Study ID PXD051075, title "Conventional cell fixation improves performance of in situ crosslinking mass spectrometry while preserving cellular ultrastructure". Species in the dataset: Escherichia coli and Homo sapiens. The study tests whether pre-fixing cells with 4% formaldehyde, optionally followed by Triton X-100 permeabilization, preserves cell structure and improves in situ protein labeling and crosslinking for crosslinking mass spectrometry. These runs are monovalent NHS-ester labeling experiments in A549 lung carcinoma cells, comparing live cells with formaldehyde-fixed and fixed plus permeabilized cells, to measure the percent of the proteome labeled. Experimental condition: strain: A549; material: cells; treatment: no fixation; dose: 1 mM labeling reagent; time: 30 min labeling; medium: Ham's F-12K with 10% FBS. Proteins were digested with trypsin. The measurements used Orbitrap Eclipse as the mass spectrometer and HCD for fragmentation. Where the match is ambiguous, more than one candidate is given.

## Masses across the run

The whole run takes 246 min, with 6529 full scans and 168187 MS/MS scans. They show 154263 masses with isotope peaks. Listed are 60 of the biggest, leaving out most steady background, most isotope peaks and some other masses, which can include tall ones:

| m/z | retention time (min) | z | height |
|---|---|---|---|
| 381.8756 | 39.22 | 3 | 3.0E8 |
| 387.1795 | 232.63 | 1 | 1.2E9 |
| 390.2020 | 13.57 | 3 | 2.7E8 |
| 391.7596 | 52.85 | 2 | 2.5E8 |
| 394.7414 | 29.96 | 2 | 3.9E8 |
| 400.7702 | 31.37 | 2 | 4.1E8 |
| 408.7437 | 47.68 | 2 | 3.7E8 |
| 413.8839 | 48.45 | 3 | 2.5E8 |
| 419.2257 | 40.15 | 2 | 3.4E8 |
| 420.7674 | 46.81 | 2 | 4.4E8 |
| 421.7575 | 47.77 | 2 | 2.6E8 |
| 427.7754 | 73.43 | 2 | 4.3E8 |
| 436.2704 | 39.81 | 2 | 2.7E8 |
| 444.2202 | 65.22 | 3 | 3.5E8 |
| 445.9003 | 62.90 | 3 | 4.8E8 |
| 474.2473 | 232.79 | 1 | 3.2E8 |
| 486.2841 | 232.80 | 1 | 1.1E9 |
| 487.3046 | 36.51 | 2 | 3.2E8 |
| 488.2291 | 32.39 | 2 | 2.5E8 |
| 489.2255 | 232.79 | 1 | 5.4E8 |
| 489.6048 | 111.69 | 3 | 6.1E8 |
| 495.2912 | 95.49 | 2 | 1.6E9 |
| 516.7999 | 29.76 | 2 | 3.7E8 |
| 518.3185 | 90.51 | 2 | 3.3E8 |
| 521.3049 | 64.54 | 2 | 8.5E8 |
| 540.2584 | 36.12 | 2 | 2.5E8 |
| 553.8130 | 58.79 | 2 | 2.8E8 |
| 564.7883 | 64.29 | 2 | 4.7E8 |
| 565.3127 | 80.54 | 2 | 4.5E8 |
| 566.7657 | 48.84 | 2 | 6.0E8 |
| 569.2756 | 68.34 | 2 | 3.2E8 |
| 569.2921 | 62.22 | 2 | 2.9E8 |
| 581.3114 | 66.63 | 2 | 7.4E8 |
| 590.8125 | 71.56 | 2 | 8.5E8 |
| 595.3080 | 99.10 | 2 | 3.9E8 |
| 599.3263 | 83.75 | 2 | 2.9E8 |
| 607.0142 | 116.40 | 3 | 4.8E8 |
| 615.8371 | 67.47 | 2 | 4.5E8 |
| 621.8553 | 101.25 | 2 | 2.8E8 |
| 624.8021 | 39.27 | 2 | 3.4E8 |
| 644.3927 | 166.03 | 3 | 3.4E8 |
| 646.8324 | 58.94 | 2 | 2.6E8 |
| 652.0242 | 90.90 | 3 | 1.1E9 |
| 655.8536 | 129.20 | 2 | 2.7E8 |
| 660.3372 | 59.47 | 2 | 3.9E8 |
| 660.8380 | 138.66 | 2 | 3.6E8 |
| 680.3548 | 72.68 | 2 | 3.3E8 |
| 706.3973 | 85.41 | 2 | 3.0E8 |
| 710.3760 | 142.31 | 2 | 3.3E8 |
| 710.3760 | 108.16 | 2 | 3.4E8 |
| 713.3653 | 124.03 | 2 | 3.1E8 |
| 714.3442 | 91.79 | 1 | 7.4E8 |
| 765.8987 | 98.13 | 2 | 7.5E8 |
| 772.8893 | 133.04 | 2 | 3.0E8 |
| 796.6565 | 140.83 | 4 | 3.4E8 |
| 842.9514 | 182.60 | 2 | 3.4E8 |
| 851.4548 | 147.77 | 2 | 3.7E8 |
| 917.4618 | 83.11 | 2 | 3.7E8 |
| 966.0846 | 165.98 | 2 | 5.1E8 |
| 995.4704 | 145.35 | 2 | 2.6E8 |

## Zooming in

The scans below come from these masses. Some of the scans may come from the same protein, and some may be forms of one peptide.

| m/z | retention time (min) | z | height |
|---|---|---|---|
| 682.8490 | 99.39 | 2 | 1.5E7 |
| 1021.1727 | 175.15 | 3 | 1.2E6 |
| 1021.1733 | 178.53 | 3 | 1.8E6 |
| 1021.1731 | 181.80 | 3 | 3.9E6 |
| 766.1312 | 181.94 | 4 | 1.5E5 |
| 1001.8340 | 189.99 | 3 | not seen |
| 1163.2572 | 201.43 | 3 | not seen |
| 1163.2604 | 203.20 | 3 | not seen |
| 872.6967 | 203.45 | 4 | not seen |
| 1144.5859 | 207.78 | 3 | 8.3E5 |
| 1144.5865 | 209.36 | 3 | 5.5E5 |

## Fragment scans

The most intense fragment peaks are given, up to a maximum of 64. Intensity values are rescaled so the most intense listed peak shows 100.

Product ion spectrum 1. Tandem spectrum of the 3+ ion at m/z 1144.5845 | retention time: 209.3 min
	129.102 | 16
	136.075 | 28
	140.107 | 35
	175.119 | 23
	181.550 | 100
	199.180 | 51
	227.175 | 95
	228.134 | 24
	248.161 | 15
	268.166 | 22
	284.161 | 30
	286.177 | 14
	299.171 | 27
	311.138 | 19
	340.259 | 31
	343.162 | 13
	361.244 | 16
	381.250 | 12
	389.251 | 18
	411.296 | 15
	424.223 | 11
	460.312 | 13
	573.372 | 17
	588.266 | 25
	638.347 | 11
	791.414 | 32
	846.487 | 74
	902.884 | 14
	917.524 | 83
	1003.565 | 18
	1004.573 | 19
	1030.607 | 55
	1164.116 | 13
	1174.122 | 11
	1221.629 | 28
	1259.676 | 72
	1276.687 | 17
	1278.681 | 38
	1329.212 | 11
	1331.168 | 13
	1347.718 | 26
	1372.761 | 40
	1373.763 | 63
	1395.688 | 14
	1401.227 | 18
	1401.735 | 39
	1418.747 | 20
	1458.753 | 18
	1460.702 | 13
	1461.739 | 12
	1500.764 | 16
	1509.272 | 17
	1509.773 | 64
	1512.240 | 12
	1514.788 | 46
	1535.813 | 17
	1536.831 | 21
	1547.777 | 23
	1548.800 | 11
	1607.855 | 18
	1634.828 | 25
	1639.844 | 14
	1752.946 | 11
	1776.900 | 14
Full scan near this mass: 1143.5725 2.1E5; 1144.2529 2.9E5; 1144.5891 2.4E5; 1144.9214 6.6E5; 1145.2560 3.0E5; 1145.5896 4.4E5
Peak identities: y1 (175.119); y3 (389.251); y12 (1373.763); y13 (1536.831); y14 (1607.855); y21²⁺ (1164.116); y22²⁺ (1221.629); y26²⁺ (1460.702); b2 (227.175); b3 (340.259); b4 (411.296); a2 (199.180); int. LAT-H2O (268.166); int. LAT (286.177); int. LND (343.162); imm Y (136.075)
Top candidate: LLLATMESMN[+0.9840]GGKLYSNAYLNDLAGC[+57.0215]IKTLR (confidence 0.85)
From: Aldehyde dehydrogenase 1A1 (ALDH1A1, P00352)

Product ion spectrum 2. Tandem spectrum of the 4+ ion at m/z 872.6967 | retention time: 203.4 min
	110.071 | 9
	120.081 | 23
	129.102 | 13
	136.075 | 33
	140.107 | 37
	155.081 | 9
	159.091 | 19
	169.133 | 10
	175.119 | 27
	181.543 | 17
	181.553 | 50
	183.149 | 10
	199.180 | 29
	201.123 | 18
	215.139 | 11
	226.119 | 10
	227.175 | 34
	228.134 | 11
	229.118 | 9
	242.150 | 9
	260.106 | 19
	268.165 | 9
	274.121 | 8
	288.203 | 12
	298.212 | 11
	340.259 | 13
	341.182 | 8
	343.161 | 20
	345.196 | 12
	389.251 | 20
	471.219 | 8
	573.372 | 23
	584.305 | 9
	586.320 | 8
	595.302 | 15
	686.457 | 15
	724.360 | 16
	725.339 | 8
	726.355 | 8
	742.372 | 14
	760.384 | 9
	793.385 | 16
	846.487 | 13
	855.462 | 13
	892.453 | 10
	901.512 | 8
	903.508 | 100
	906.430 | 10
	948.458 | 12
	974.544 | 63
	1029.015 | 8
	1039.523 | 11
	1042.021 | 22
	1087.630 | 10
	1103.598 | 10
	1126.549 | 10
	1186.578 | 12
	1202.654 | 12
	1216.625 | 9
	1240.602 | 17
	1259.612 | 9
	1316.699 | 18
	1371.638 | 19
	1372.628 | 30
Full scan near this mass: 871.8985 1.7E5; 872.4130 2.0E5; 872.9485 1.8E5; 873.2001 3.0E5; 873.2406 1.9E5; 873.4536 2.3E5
Peak identities: y1 (175.119); y2 (288.203); y3 (389.251); y4 (573.372); y5 (686.457); y6 (846.487); y7 (903.508); y8 (974.544); y9 (1087.630); y10 (1202.654); y11 (1316.699); b2 (227.175); b3 (340.259); b18²⁺ (948.458); a2 (199.180); int. LAG (242.150); int. LLA (298.212); int. LND (343.161); imm Y (136.075)
Top candidate: LLLATMESMN[+0.9840]GGKLYSNAYLNDLAGC[+57.0215]IK[+56.0262]TLR (confidence 0.35); or LLLATMESMNGGKLYSN[+0.9840]AYLNDLAGC[+57.0215]IK[+56.0262]TLR (confidence 0.05)
From: Aldehyde dehydrogenase 1A1 (ALDH1A1, P00352), if the peptide is right

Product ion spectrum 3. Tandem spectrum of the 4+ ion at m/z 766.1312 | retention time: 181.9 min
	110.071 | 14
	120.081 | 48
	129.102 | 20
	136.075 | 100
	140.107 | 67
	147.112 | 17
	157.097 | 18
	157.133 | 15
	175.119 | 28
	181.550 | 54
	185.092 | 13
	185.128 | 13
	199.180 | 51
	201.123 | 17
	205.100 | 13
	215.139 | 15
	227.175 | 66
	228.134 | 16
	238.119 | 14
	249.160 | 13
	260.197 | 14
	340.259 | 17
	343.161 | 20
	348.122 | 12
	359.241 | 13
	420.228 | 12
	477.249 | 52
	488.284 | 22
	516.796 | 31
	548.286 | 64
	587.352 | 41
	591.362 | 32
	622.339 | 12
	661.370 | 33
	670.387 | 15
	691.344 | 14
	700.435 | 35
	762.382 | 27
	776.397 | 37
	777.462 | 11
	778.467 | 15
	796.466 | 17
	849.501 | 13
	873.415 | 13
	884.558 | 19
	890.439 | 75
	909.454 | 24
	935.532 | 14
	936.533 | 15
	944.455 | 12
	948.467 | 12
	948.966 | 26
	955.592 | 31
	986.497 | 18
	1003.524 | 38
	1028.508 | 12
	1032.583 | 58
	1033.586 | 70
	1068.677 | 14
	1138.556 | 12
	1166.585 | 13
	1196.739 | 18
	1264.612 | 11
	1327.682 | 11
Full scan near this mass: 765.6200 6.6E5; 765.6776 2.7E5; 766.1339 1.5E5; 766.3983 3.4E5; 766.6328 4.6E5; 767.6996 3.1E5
Compared with scan 1, this peptide measures about 370.24 Da lighter. Recurring here: that scan's b2 and b3. Shifted by that mass: scan 1's y12 to 1003.524 (y9 here), y13 to 1166.585 (y10 here).
Peak identities: y1 (147.112); y2 (260.197); y3 (420.228); y4 (477.249); y5 (548.286); y6 (661.370); y7 (776.397); y8 (890.439); y9 (1003.524); y10 (1166.585); y19³⁺ (691.344); b2 (227.175); b3 (340.259); b18²⁺ (948.467); y1-H2O (129.102); y8-NH3 (873.415); y9-NH3 (986.497); a2 (199.180); int. LND (343.161); int. MES (348.122); imm Y (136.075); b18²⁺+i (948.966)
Top candidate: LLLATMESMN[+0.9840]GGKLYSNAYLNDLAGC[+57.0215]IK (confidence 0.75); or LLLATMESMNGGKLYSN[+0.9840]AYLNDLAGC[+57.0215]IK (confidence 0.10)
From: Aldehyde dehydrogenase 1A1 (ALDH1A1, P00352)

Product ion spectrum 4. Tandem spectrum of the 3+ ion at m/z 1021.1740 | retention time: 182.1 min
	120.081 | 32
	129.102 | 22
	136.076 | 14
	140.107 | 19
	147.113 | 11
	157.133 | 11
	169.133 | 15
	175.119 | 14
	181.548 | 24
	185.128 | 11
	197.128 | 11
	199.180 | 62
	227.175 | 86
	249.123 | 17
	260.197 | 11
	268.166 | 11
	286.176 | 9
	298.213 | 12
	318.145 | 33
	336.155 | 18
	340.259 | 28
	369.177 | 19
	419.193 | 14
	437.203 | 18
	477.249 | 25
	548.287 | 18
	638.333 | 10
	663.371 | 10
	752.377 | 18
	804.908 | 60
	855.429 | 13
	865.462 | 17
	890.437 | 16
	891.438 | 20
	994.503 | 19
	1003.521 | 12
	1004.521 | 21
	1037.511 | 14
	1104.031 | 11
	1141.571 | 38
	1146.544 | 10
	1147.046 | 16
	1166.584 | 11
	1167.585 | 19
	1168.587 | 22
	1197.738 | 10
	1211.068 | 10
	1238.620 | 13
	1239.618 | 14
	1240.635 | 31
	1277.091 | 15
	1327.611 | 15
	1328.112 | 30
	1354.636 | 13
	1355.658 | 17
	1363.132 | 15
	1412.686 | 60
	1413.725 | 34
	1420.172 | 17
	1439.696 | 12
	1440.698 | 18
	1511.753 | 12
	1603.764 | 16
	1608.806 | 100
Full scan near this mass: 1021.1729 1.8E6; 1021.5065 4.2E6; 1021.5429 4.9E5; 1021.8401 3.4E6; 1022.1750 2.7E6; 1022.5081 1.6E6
Peak identities: y1 (147.113); y2 (260.197); y4 (477.249); y5 (548.287); y8 (890.437); y9 (1003.521); y10 (1166.584); y13 (1439.696); b2 (227.175); b3 (340.259); b16²⁺ (855.429); y1-H2O (129.102); y8-NH3²⁺ (437.203); a2 (199.180); int. LAT-H2O (268.166); int. LAT (286.176); int. LLA (298.213); imm Y (136.076); y13+i (1440.698)
Top candidate: LLLATMESMNGGKLYSN[+0.9840]AYLNDLAGC[+57.0215]IK (confidence 0.40); or LLLATMESMNGGKLYSNAYLN[+0.9840]DLAGC[+57.0215]IK (confidence 0.30); or LLLATMESMN[+0.9840]GGKLYSNAYLNDLAGC[+57.0215]IK (confidence 0.05)
From: Aldehyde dehydrogenase 1A1 (ALDH1A1, P00352), if the peptide is right

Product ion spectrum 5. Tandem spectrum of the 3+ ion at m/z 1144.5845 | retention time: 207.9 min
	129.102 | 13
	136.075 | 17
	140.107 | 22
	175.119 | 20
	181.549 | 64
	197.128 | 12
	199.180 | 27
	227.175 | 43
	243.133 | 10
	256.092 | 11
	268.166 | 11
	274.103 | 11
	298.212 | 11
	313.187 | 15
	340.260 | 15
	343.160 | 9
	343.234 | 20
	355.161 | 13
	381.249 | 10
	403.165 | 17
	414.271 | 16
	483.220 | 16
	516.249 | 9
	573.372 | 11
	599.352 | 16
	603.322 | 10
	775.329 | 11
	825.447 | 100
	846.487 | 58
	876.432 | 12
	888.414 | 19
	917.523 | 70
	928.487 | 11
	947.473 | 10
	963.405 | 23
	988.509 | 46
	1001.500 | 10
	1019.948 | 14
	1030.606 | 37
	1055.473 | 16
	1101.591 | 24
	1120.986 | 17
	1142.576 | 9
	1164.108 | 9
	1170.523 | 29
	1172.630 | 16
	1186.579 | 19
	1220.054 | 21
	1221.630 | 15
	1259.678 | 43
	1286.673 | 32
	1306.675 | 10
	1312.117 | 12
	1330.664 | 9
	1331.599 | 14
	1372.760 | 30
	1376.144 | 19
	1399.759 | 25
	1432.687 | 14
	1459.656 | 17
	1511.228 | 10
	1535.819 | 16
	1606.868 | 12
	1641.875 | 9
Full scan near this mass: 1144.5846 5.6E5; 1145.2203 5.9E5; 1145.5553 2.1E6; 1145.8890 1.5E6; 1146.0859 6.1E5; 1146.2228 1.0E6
Same precursor as scan 1. The peaks in common include scan 1's b2, b3, y1, y21²⁺ and y22²⁺.
Peak identities: y1 (175.119); y21²⁺ (1164.108); y22²⁺ (1221.630); y24²⁺ (1330.664); y27²⁺ (1511.228); b2 (227.175); b3 (340.260); a2 (199.180); imm Y (136.075)
Top candidate: LLLATMESMN[+0.9840]GGKLYSNAYLNDLAGC[+57.0215]IKTLR (confidence 0.55)
From: Aldehyde dehydrogenase 1A1 (ALDH1A1, P00352), if the peptide is right

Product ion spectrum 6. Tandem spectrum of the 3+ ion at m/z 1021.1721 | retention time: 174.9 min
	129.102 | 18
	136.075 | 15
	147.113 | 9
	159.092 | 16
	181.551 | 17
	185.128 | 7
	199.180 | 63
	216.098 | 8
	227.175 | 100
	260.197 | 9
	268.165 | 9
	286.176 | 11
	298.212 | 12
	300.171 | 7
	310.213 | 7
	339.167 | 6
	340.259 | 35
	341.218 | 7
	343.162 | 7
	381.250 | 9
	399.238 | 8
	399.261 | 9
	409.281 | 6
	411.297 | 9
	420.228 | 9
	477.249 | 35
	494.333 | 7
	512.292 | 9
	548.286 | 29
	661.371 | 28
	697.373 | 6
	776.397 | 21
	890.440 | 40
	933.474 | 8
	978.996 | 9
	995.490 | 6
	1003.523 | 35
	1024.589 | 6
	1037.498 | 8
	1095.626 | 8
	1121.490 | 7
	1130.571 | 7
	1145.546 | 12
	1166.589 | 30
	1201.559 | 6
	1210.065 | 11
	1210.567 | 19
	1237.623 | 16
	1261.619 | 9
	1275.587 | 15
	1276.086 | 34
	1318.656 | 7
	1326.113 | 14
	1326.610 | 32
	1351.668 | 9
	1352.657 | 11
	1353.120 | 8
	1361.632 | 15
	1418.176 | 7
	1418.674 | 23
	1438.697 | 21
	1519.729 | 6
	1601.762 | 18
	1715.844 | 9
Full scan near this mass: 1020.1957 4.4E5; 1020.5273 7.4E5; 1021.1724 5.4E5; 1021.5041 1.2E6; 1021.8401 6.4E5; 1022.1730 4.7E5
Relative to scan 1, this peptide measures about 370.24 Da lighter. The peaks in common include scan 1's b2, b3 and b4. Moved by the same mass, divided by the ion's charge: scan 1's y12 to 1003.523 (y9 here), y13 to 1166.589 (y10 here), y14 to 1237.623 (y11 here), y21²⁺ to 978.996 (y18²⁺ here), y26²⁺ to 1275.587 (y23²⁺ here).
Peak identities: y1 (147.113); y2 (260.197); y3 (420.228); y4 (477.249); y5 (548.286); y6 (661.371); y7 (776.397); y8 (890.440); y9 (1003.523); y10 (1166.589); y11 (1237.623); y12 (1351.668); y13 (1438.697); y14 (1601.762); y18²⁺ (978.996); y21²⁺ (1145.546); y22²⁺ (1210.065); y23²⁺ (1275.587); y24²⁺ (1326.113); y25²⁺ (1361.632); y26²⁺ (1418.176); b2 (227.175); b3 (340.259); b4 (411.297); y1-H2O (129.102); y25-NH3²⁺ (1353.120); b5-H2O (494.333); b12-H2O (1201.559); a2 (199.180); int. LA (185.128); int. LAT-H2O (268.165); int. LAT (286.176); int. LLA (298.212); int. LND (343.162); int. LLAT (399.261); imm Y (136.075); y22²⁺+i (1210.567); y23²⁺+i (1276.086); y24²⁺+i (1326.610); y26²⁺+i (1418.674)
Top candidate: LLLATMESMN[+0.9840]GGKLYSNAYLNDLAGC[+57.0215]IK (confidence 0.95)
From: Aldehyde dehydrogenase 1A1 (ALDH1A1, P00352)

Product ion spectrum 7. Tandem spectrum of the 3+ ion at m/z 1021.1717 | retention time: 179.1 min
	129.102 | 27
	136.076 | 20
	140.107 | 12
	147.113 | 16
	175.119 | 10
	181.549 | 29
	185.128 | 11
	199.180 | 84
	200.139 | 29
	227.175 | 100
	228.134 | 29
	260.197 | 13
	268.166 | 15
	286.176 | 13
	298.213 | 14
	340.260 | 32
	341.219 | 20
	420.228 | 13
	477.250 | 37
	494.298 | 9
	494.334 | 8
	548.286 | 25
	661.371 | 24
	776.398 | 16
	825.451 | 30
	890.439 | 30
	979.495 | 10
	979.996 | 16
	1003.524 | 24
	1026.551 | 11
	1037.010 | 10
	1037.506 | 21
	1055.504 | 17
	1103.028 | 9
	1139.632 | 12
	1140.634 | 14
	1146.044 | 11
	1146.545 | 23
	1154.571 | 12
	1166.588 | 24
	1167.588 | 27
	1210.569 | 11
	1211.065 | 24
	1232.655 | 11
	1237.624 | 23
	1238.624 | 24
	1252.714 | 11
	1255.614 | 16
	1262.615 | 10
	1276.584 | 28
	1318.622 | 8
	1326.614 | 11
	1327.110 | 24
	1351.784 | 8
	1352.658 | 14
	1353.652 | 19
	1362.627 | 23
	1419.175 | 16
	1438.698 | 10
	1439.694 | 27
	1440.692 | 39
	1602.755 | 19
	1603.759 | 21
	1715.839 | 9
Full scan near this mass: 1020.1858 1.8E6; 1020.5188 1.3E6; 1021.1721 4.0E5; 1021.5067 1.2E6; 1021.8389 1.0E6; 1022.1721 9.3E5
The same precursor as scan 6, but 4 min later. A modification may sit on another residue here, which would move the fragments between the two sites. Recurring here: scan 6's y4, y5, y6, y7, y8, y9, y10 and y11.
Peak identities: y1 (147.113); y2 (260.197); y3 (420.228); y4 (477.250); y5 (548.286); y6 (661.371); y7 (776.398); y8 (890.439); y9 (1003.524); y10 (1166.588); y11 (1237.624); y12 (1352.658); y13 (1439.694); y14 (1602.755); y15 (1715.839); y18²⁺ (979.495); b2 (227.175); b3 (340.260); y1-H2O (129.102); b5-H2O (494.334); a2 (199.180); int. LA (185.128); int. LN-CO (200.139); int. LN (228.134); int. LAT-H2O (268.166); int. LAT (286.176); int. LLA (298.213); imm Y (136.076); y18²⁺+i (979.996); y10+i (1167.588); y11+i (1238.624); y12+i (1353.652); y13+i (1440.692); y14+i (1603.759)
Top candidate: LLLATMESMNGGKLYSN[+0.9840]AYLNDLAGC[+57.0215]IK (confidence 0.98)
From: Aldehyde dehydrogenase 1A1 (ALDH1A1, P00352)

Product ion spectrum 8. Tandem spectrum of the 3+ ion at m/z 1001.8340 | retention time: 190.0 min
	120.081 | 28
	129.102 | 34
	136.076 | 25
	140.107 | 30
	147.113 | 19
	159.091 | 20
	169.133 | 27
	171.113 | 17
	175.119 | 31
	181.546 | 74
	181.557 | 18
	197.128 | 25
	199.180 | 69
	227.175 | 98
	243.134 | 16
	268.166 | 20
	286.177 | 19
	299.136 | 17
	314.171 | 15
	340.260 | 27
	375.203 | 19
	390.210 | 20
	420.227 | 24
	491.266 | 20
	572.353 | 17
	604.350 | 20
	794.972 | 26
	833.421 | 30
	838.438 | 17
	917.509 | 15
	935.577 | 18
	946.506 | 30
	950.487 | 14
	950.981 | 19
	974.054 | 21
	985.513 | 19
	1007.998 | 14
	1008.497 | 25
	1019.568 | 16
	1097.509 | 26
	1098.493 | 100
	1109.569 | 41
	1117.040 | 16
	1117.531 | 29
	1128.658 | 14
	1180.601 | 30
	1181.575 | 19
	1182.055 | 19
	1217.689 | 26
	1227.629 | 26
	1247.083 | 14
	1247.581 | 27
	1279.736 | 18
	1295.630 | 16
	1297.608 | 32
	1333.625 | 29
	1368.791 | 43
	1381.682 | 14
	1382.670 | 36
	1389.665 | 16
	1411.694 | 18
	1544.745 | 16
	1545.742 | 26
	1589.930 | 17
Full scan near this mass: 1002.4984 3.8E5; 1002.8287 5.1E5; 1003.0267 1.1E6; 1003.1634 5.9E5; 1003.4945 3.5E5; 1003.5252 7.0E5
Compared with scan 7, this peptide measures about 58.01 Da lighter. Shared peaks include scan 7's b2, b3 and y1. Shifted by that mass, divided by the ion's charge: that scan's y13 to 1381.682, y14 to 1544.745, y18²⁺ to 950.487.
Peak identities: y1 (147.113); y4 (420.227); y5 (491.266); y6 (604.350); y8 (833.421); y9 (946.506); y10 (1109.569); y11 (1180.601); y13 (1381.682); y14 (1544.745); y18²⁺ (950.487); b2 (227.175); b3 (340.260); y1-H2O (129.102); a2 (199.180); int. LAT-H2O (268.166); int. LAT (286.177); imm Y (136.076); y18²⁺+i (950.981); y14+i (1545.742)
Top candidate: LLLATMESMNGGKLYSNAYLNDLAGCIK (confidence 0.90)
From: Aldehyde dehydrogenase 1A1 (ALDH1A1, P00352)

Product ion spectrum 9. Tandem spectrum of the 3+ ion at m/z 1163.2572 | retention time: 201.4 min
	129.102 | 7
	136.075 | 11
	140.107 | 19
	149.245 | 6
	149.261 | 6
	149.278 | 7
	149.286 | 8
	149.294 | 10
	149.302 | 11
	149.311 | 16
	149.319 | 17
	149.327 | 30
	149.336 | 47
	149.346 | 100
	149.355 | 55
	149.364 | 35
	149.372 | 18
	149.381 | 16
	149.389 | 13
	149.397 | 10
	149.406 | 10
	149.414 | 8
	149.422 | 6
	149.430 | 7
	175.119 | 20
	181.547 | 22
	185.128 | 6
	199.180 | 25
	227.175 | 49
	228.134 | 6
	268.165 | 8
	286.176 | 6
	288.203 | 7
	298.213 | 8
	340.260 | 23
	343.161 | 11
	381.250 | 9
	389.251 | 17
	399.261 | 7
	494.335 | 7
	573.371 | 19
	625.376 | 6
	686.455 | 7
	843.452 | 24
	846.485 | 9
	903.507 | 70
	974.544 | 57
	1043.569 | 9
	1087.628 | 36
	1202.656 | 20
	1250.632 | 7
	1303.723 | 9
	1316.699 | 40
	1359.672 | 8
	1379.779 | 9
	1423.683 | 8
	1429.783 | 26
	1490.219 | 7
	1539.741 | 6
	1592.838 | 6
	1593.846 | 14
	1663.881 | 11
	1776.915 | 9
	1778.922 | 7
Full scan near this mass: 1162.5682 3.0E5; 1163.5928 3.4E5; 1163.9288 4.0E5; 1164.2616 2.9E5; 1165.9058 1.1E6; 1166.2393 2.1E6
Peak identities: y1 (175.119); y2 (288.203); y3 (389.251); y4 (573.371); y5 (686.455); y6 (846.485); y7 (903.507); y8 (974.544); y9 (1087.628); y10 (1202.656); y11 (1316.699); y12 (1429.783); y13 (1592.838); y14 (1663.881); b2 (227.175); b3 (340.260); b5-H2O (494.335); b6-H2O (625.376); a2 (199.180); int. LA (185.128); int. LN (228.134); int. K[+56.0262]T-H2O (268.165); int. K[+56.0262]T (286.176); int. IK[+56.0262] (298.213); int. LND (343.161); int. IK[+56.0262]T-H2O (381.250); int. IK[+56.0262]T (399.261); imm Y (136.075)
Top candidate: LLLATMESMN[+0.9840]GGKLYSNAYLNDLAGC[+57.0215]IK[+56.0262]TLR (confidence 0.45); or LLLATMESMNGGKLYSN[+0.9840]AYLNDLAGC[+57.0215]IK[+56.0262]TLR (confidence 0.40)
From: Aldehyde dehydrogenase 1A1 (ALDH1A1, P00352)

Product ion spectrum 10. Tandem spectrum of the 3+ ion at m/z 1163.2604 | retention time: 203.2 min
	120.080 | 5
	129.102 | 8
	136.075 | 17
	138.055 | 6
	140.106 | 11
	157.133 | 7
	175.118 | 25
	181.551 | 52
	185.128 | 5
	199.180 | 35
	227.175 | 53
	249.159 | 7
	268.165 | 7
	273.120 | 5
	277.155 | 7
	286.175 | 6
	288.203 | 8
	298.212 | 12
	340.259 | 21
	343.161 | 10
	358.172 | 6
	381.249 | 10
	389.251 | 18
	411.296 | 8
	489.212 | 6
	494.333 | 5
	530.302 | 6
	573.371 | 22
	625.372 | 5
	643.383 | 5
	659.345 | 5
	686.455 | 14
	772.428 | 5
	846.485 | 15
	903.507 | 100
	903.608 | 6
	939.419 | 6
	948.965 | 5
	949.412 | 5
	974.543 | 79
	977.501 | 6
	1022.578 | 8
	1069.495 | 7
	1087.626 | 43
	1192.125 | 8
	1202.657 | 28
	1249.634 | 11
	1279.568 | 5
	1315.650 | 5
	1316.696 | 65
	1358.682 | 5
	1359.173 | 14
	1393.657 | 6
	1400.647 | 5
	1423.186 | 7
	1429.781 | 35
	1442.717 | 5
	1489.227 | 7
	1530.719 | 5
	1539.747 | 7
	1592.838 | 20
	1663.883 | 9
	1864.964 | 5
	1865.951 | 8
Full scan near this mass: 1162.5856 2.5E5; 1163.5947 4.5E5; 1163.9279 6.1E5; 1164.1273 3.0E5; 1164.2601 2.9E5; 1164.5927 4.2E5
Compared with scan 1, the neutral mass is about 56.03 Da heavier. Shared peaks include scan 1's b2, b3, b4, y1 and y3. Moved by the same mass, divided by the ion's charge: that scan's y12 to 1429.781, y13 to 1592.838, y14 to 1663.883, y21²⁺ to 1192.125, y22²⁺ to 1249.634.
Peak identities: y1 (175.118); y2 (288.203); y3 (389.251); y4 (573.371); y5 (686.455); y6 (846.485); y7 (903.507); y8 (974.543); y9 (1087.626); y10 (1202.657); y11 (1316.696); y12 (1429.781); y13 (1592.838); y14 (1663.883); y16 (1864.964); y21²⁺ (1192.125); y22²⁺ (1249.634); y24²⁺ (1358.682); y25²⁺ (1423.186); b2 (227.175); b3 (340.259); b4 (411.296); b6 (643.383); b7 (772.428); y27-NH3²⁺ (1530.719); b5-H2O (494.333); b6-H2O (625.372); a2 (199.180); int. LA-CO (157.133); int. LA (185.128); int. LY-CO (249.159); int. K[+56.0262]T-H2O (268.165); int. SNA (273.120); int. LY (277.155); int. K[+56.0262]T (286.175); int. IK[+56.0262] (298.212); int. LND (343.161); int. N[+0.9840]GGK (358.172); imm Y (136.075); y24²⁺+i (1359.173)
Top candidate: LLLATMESMN[+0.9840]GGKLYSNAYLNDLAGC[+57.0215]IK[+56.0262]TLR (confidence 0.90)
From: Aldehyde dehydrogenase 1A1 (ALDH1A1, P00352)

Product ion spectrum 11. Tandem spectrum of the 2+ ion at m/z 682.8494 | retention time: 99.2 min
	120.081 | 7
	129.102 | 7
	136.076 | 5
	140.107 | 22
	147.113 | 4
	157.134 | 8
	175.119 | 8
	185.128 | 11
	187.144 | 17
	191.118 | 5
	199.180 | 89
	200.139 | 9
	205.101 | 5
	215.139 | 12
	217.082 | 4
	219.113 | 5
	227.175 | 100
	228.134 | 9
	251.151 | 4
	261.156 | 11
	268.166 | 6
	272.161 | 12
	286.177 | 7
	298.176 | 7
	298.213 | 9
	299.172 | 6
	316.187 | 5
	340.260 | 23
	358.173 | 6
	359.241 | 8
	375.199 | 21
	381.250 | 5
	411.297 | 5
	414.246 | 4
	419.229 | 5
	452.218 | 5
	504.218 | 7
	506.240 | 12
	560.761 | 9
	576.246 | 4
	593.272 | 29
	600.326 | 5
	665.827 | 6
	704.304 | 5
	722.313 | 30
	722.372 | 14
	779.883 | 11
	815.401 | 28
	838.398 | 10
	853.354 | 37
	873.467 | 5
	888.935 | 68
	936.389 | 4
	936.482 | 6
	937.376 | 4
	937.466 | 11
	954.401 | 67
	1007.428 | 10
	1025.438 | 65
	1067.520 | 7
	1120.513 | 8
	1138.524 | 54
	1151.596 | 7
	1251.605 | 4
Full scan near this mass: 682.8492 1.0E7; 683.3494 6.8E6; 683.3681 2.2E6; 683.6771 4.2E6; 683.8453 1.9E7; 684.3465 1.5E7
Relative to scan 8, this peptide measures about 1638.80 Da lighter. The peaks in common include that scan's b2, b3 and y1.
Peak identities: y1 (147.113); y3 (261.156); y4 (375.199); y5 (506.240); y6 (593.272); y7 (722.313); y8 (853.354); y9 (954.401); y10 (1025.438); y11 (1138.524); y12 (1251.605); b2 (227.175); b3 (340.260); b4 (411.297); y1-H2O (129.102); y4-NH3 (358.173); y6-NH3 (576.246); y7-H2O (704.304); y9-H2O (936.389); y9-NH3 (937.376); y10-H2O (1007.428); y10-H2O²⁺ (504.218); y11-H2O (1120.513); y11-H2O²⁺ (560.761); a2 (199.180); int. LA-CO (157.134); int. LA (185.128); int. ES (217.082); int. LAT-H2O (268.166); int. LAT (286.177); int. LLA (298.213)
Top candidate: LLLATMESMNGGK (confidence 0.99)
From: Aldehyde dehydrogenase 1A1 (ALDH1A1, P00352)
Likely also present: TLTIVDTGIGM[+15.9949]TK/2 at m/z 683.37, with b2 (215.139); b3 (316.187); y4 (452.218); y8 (838.398); y9 (937.466); y11 (1151.596)

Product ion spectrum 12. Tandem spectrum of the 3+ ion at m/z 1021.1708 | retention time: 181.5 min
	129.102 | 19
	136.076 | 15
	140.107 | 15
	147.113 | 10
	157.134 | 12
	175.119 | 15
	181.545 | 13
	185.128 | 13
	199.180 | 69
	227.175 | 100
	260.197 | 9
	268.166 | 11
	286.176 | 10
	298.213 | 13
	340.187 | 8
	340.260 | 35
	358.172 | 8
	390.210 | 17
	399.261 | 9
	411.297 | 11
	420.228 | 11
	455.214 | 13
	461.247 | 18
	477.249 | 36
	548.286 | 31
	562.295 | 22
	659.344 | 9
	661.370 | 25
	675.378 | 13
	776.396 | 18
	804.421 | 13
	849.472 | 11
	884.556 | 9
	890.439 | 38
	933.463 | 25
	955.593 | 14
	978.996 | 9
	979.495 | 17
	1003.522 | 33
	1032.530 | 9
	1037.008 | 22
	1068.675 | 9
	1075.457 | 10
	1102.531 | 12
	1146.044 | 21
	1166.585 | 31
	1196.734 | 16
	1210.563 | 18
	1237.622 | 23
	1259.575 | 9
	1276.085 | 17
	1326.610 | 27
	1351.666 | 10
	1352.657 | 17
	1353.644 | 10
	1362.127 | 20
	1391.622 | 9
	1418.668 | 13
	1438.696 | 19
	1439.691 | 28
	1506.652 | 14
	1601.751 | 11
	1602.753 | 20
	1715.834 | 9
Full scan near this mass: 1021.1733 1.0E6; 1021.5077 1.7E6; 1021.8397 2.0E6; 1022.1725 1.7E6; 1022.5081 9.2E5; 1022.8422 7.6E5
Same precursor as scan 7, but 2 min later. A modification may sit on another residue here, which would move the fragments between the two sites. Recurring here: scan 7's y4, y5, y6, y7, y8, y9, y10 and y11.
Peak identities: y1 (147.113); y2 (260.197); y3 (420.228); y4 (477.249); y5 (548.286); y6 (661.370); y7 (776.396); y8 (890.439); y9 (1003.522); y10 (1166.585); y11 (1237.622); y12 (1351.666); y13 (1438.696); y14 (1601.751); y18²⁺ (978.996); b2 (227.175); b3 (340.260); b4 (411.297); y1-H2O (129.102); a2 (199.180); int. LA-CO (157.134); int. LA (185.128); int. LAT-H2O (268.166); int. LAT (286.176); int. LLA (298.213); int. N[+0.9840]GGK (358.172); int. LLAT (399.261); imm Y (136.076); y18²⁺+i (979.495); y13+i (1439.691); y14+i (1602.753)
Top candidate: LLLATMESMN[+0.9840]GGKLYSNAYLNDLAGC[+57.0215]IK (confidence 0.60); or LLLATMESMNGGKLYSN[+0.9840]AYLNDLAGC[+57.0215]IK (confidence 0.20)
From: Aldehyde dehydrogenase 1A1 (ALDH1A1, P00352), if the peptide is right

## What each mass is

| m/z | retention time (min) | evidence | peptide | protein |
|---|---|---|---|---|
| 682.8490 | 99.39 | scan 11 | LLLATMESMNGGK | ALDH1A1 |
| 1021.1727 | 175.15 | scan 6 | LLLATMESMN[+0.9840]GGKLYSNAYLNDLAGC[+57.0215]IK | ALDH1A1 |
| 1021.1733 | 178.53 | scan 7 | LLLATMESMNGGKLYSN[+0.9840]AYLNDLAGC[+57.0215]IK | ALDH1A1 |
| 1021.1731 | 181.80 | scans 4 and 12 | LLLATMESMN[+0.9840]GGKLYSNAYLNDLAGC[+57.0215]IK (uncertain) | ALDH1A1, if the peptide is right |
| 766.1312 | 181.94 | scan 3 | LLLATMESMN[+0.9840]GGKLYSNAYLNDLAGC[+57.0215]IK (site uncertain) | ALDH1A1 |
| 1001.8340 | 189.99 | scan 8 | LLLATMESMNGGKLYSNAYLNDLAGCIK | ALDH1A1 |
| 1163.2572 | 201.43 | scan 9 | LLLATMESMN[+0.9840]GGKLYSNAYLNDLAGC[+57.0215]IK[+56.0262]TLR (uncertain) | ALDH1A1 |
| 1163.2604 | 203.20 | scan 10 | LLLATMESMN[+0.9840]GGKLYSNAYLNDLAGC[+57.0215]IK[+56.0262]TLR | ALDH1A1 |
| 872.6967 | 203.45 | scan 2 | LLLATMESMN[+0.9840]GGKLYSNAYLNDLAGC[+57.0215]IK[+56.0262]TLR (only a guess) | ALDH1A1, if the peptide is right |
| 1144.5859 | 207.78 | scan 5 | LLLATMESMN[+0.9840]GGKLYSNAYLNDLAGC[+57.0215]IKTLR (uncertain) | ALDH1A1, if the peptide is right |
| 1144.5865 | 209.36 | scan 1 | LLLATMESMN[+0.9840]GGKLYSNAYLNDLAGC[+57.0215]IKTLR | ALDH1A1 |

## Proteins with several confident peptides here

- Scans 1, 3, 6, 7, 8, 9, 10 and 11: 3 peptides of Aldehyde dehydrogenase 1A1 (ALDH1A1, P00352). These scans cover residues 101-131 of its 501 residues. Scans 2, 4, 5 and 12 may belong here too.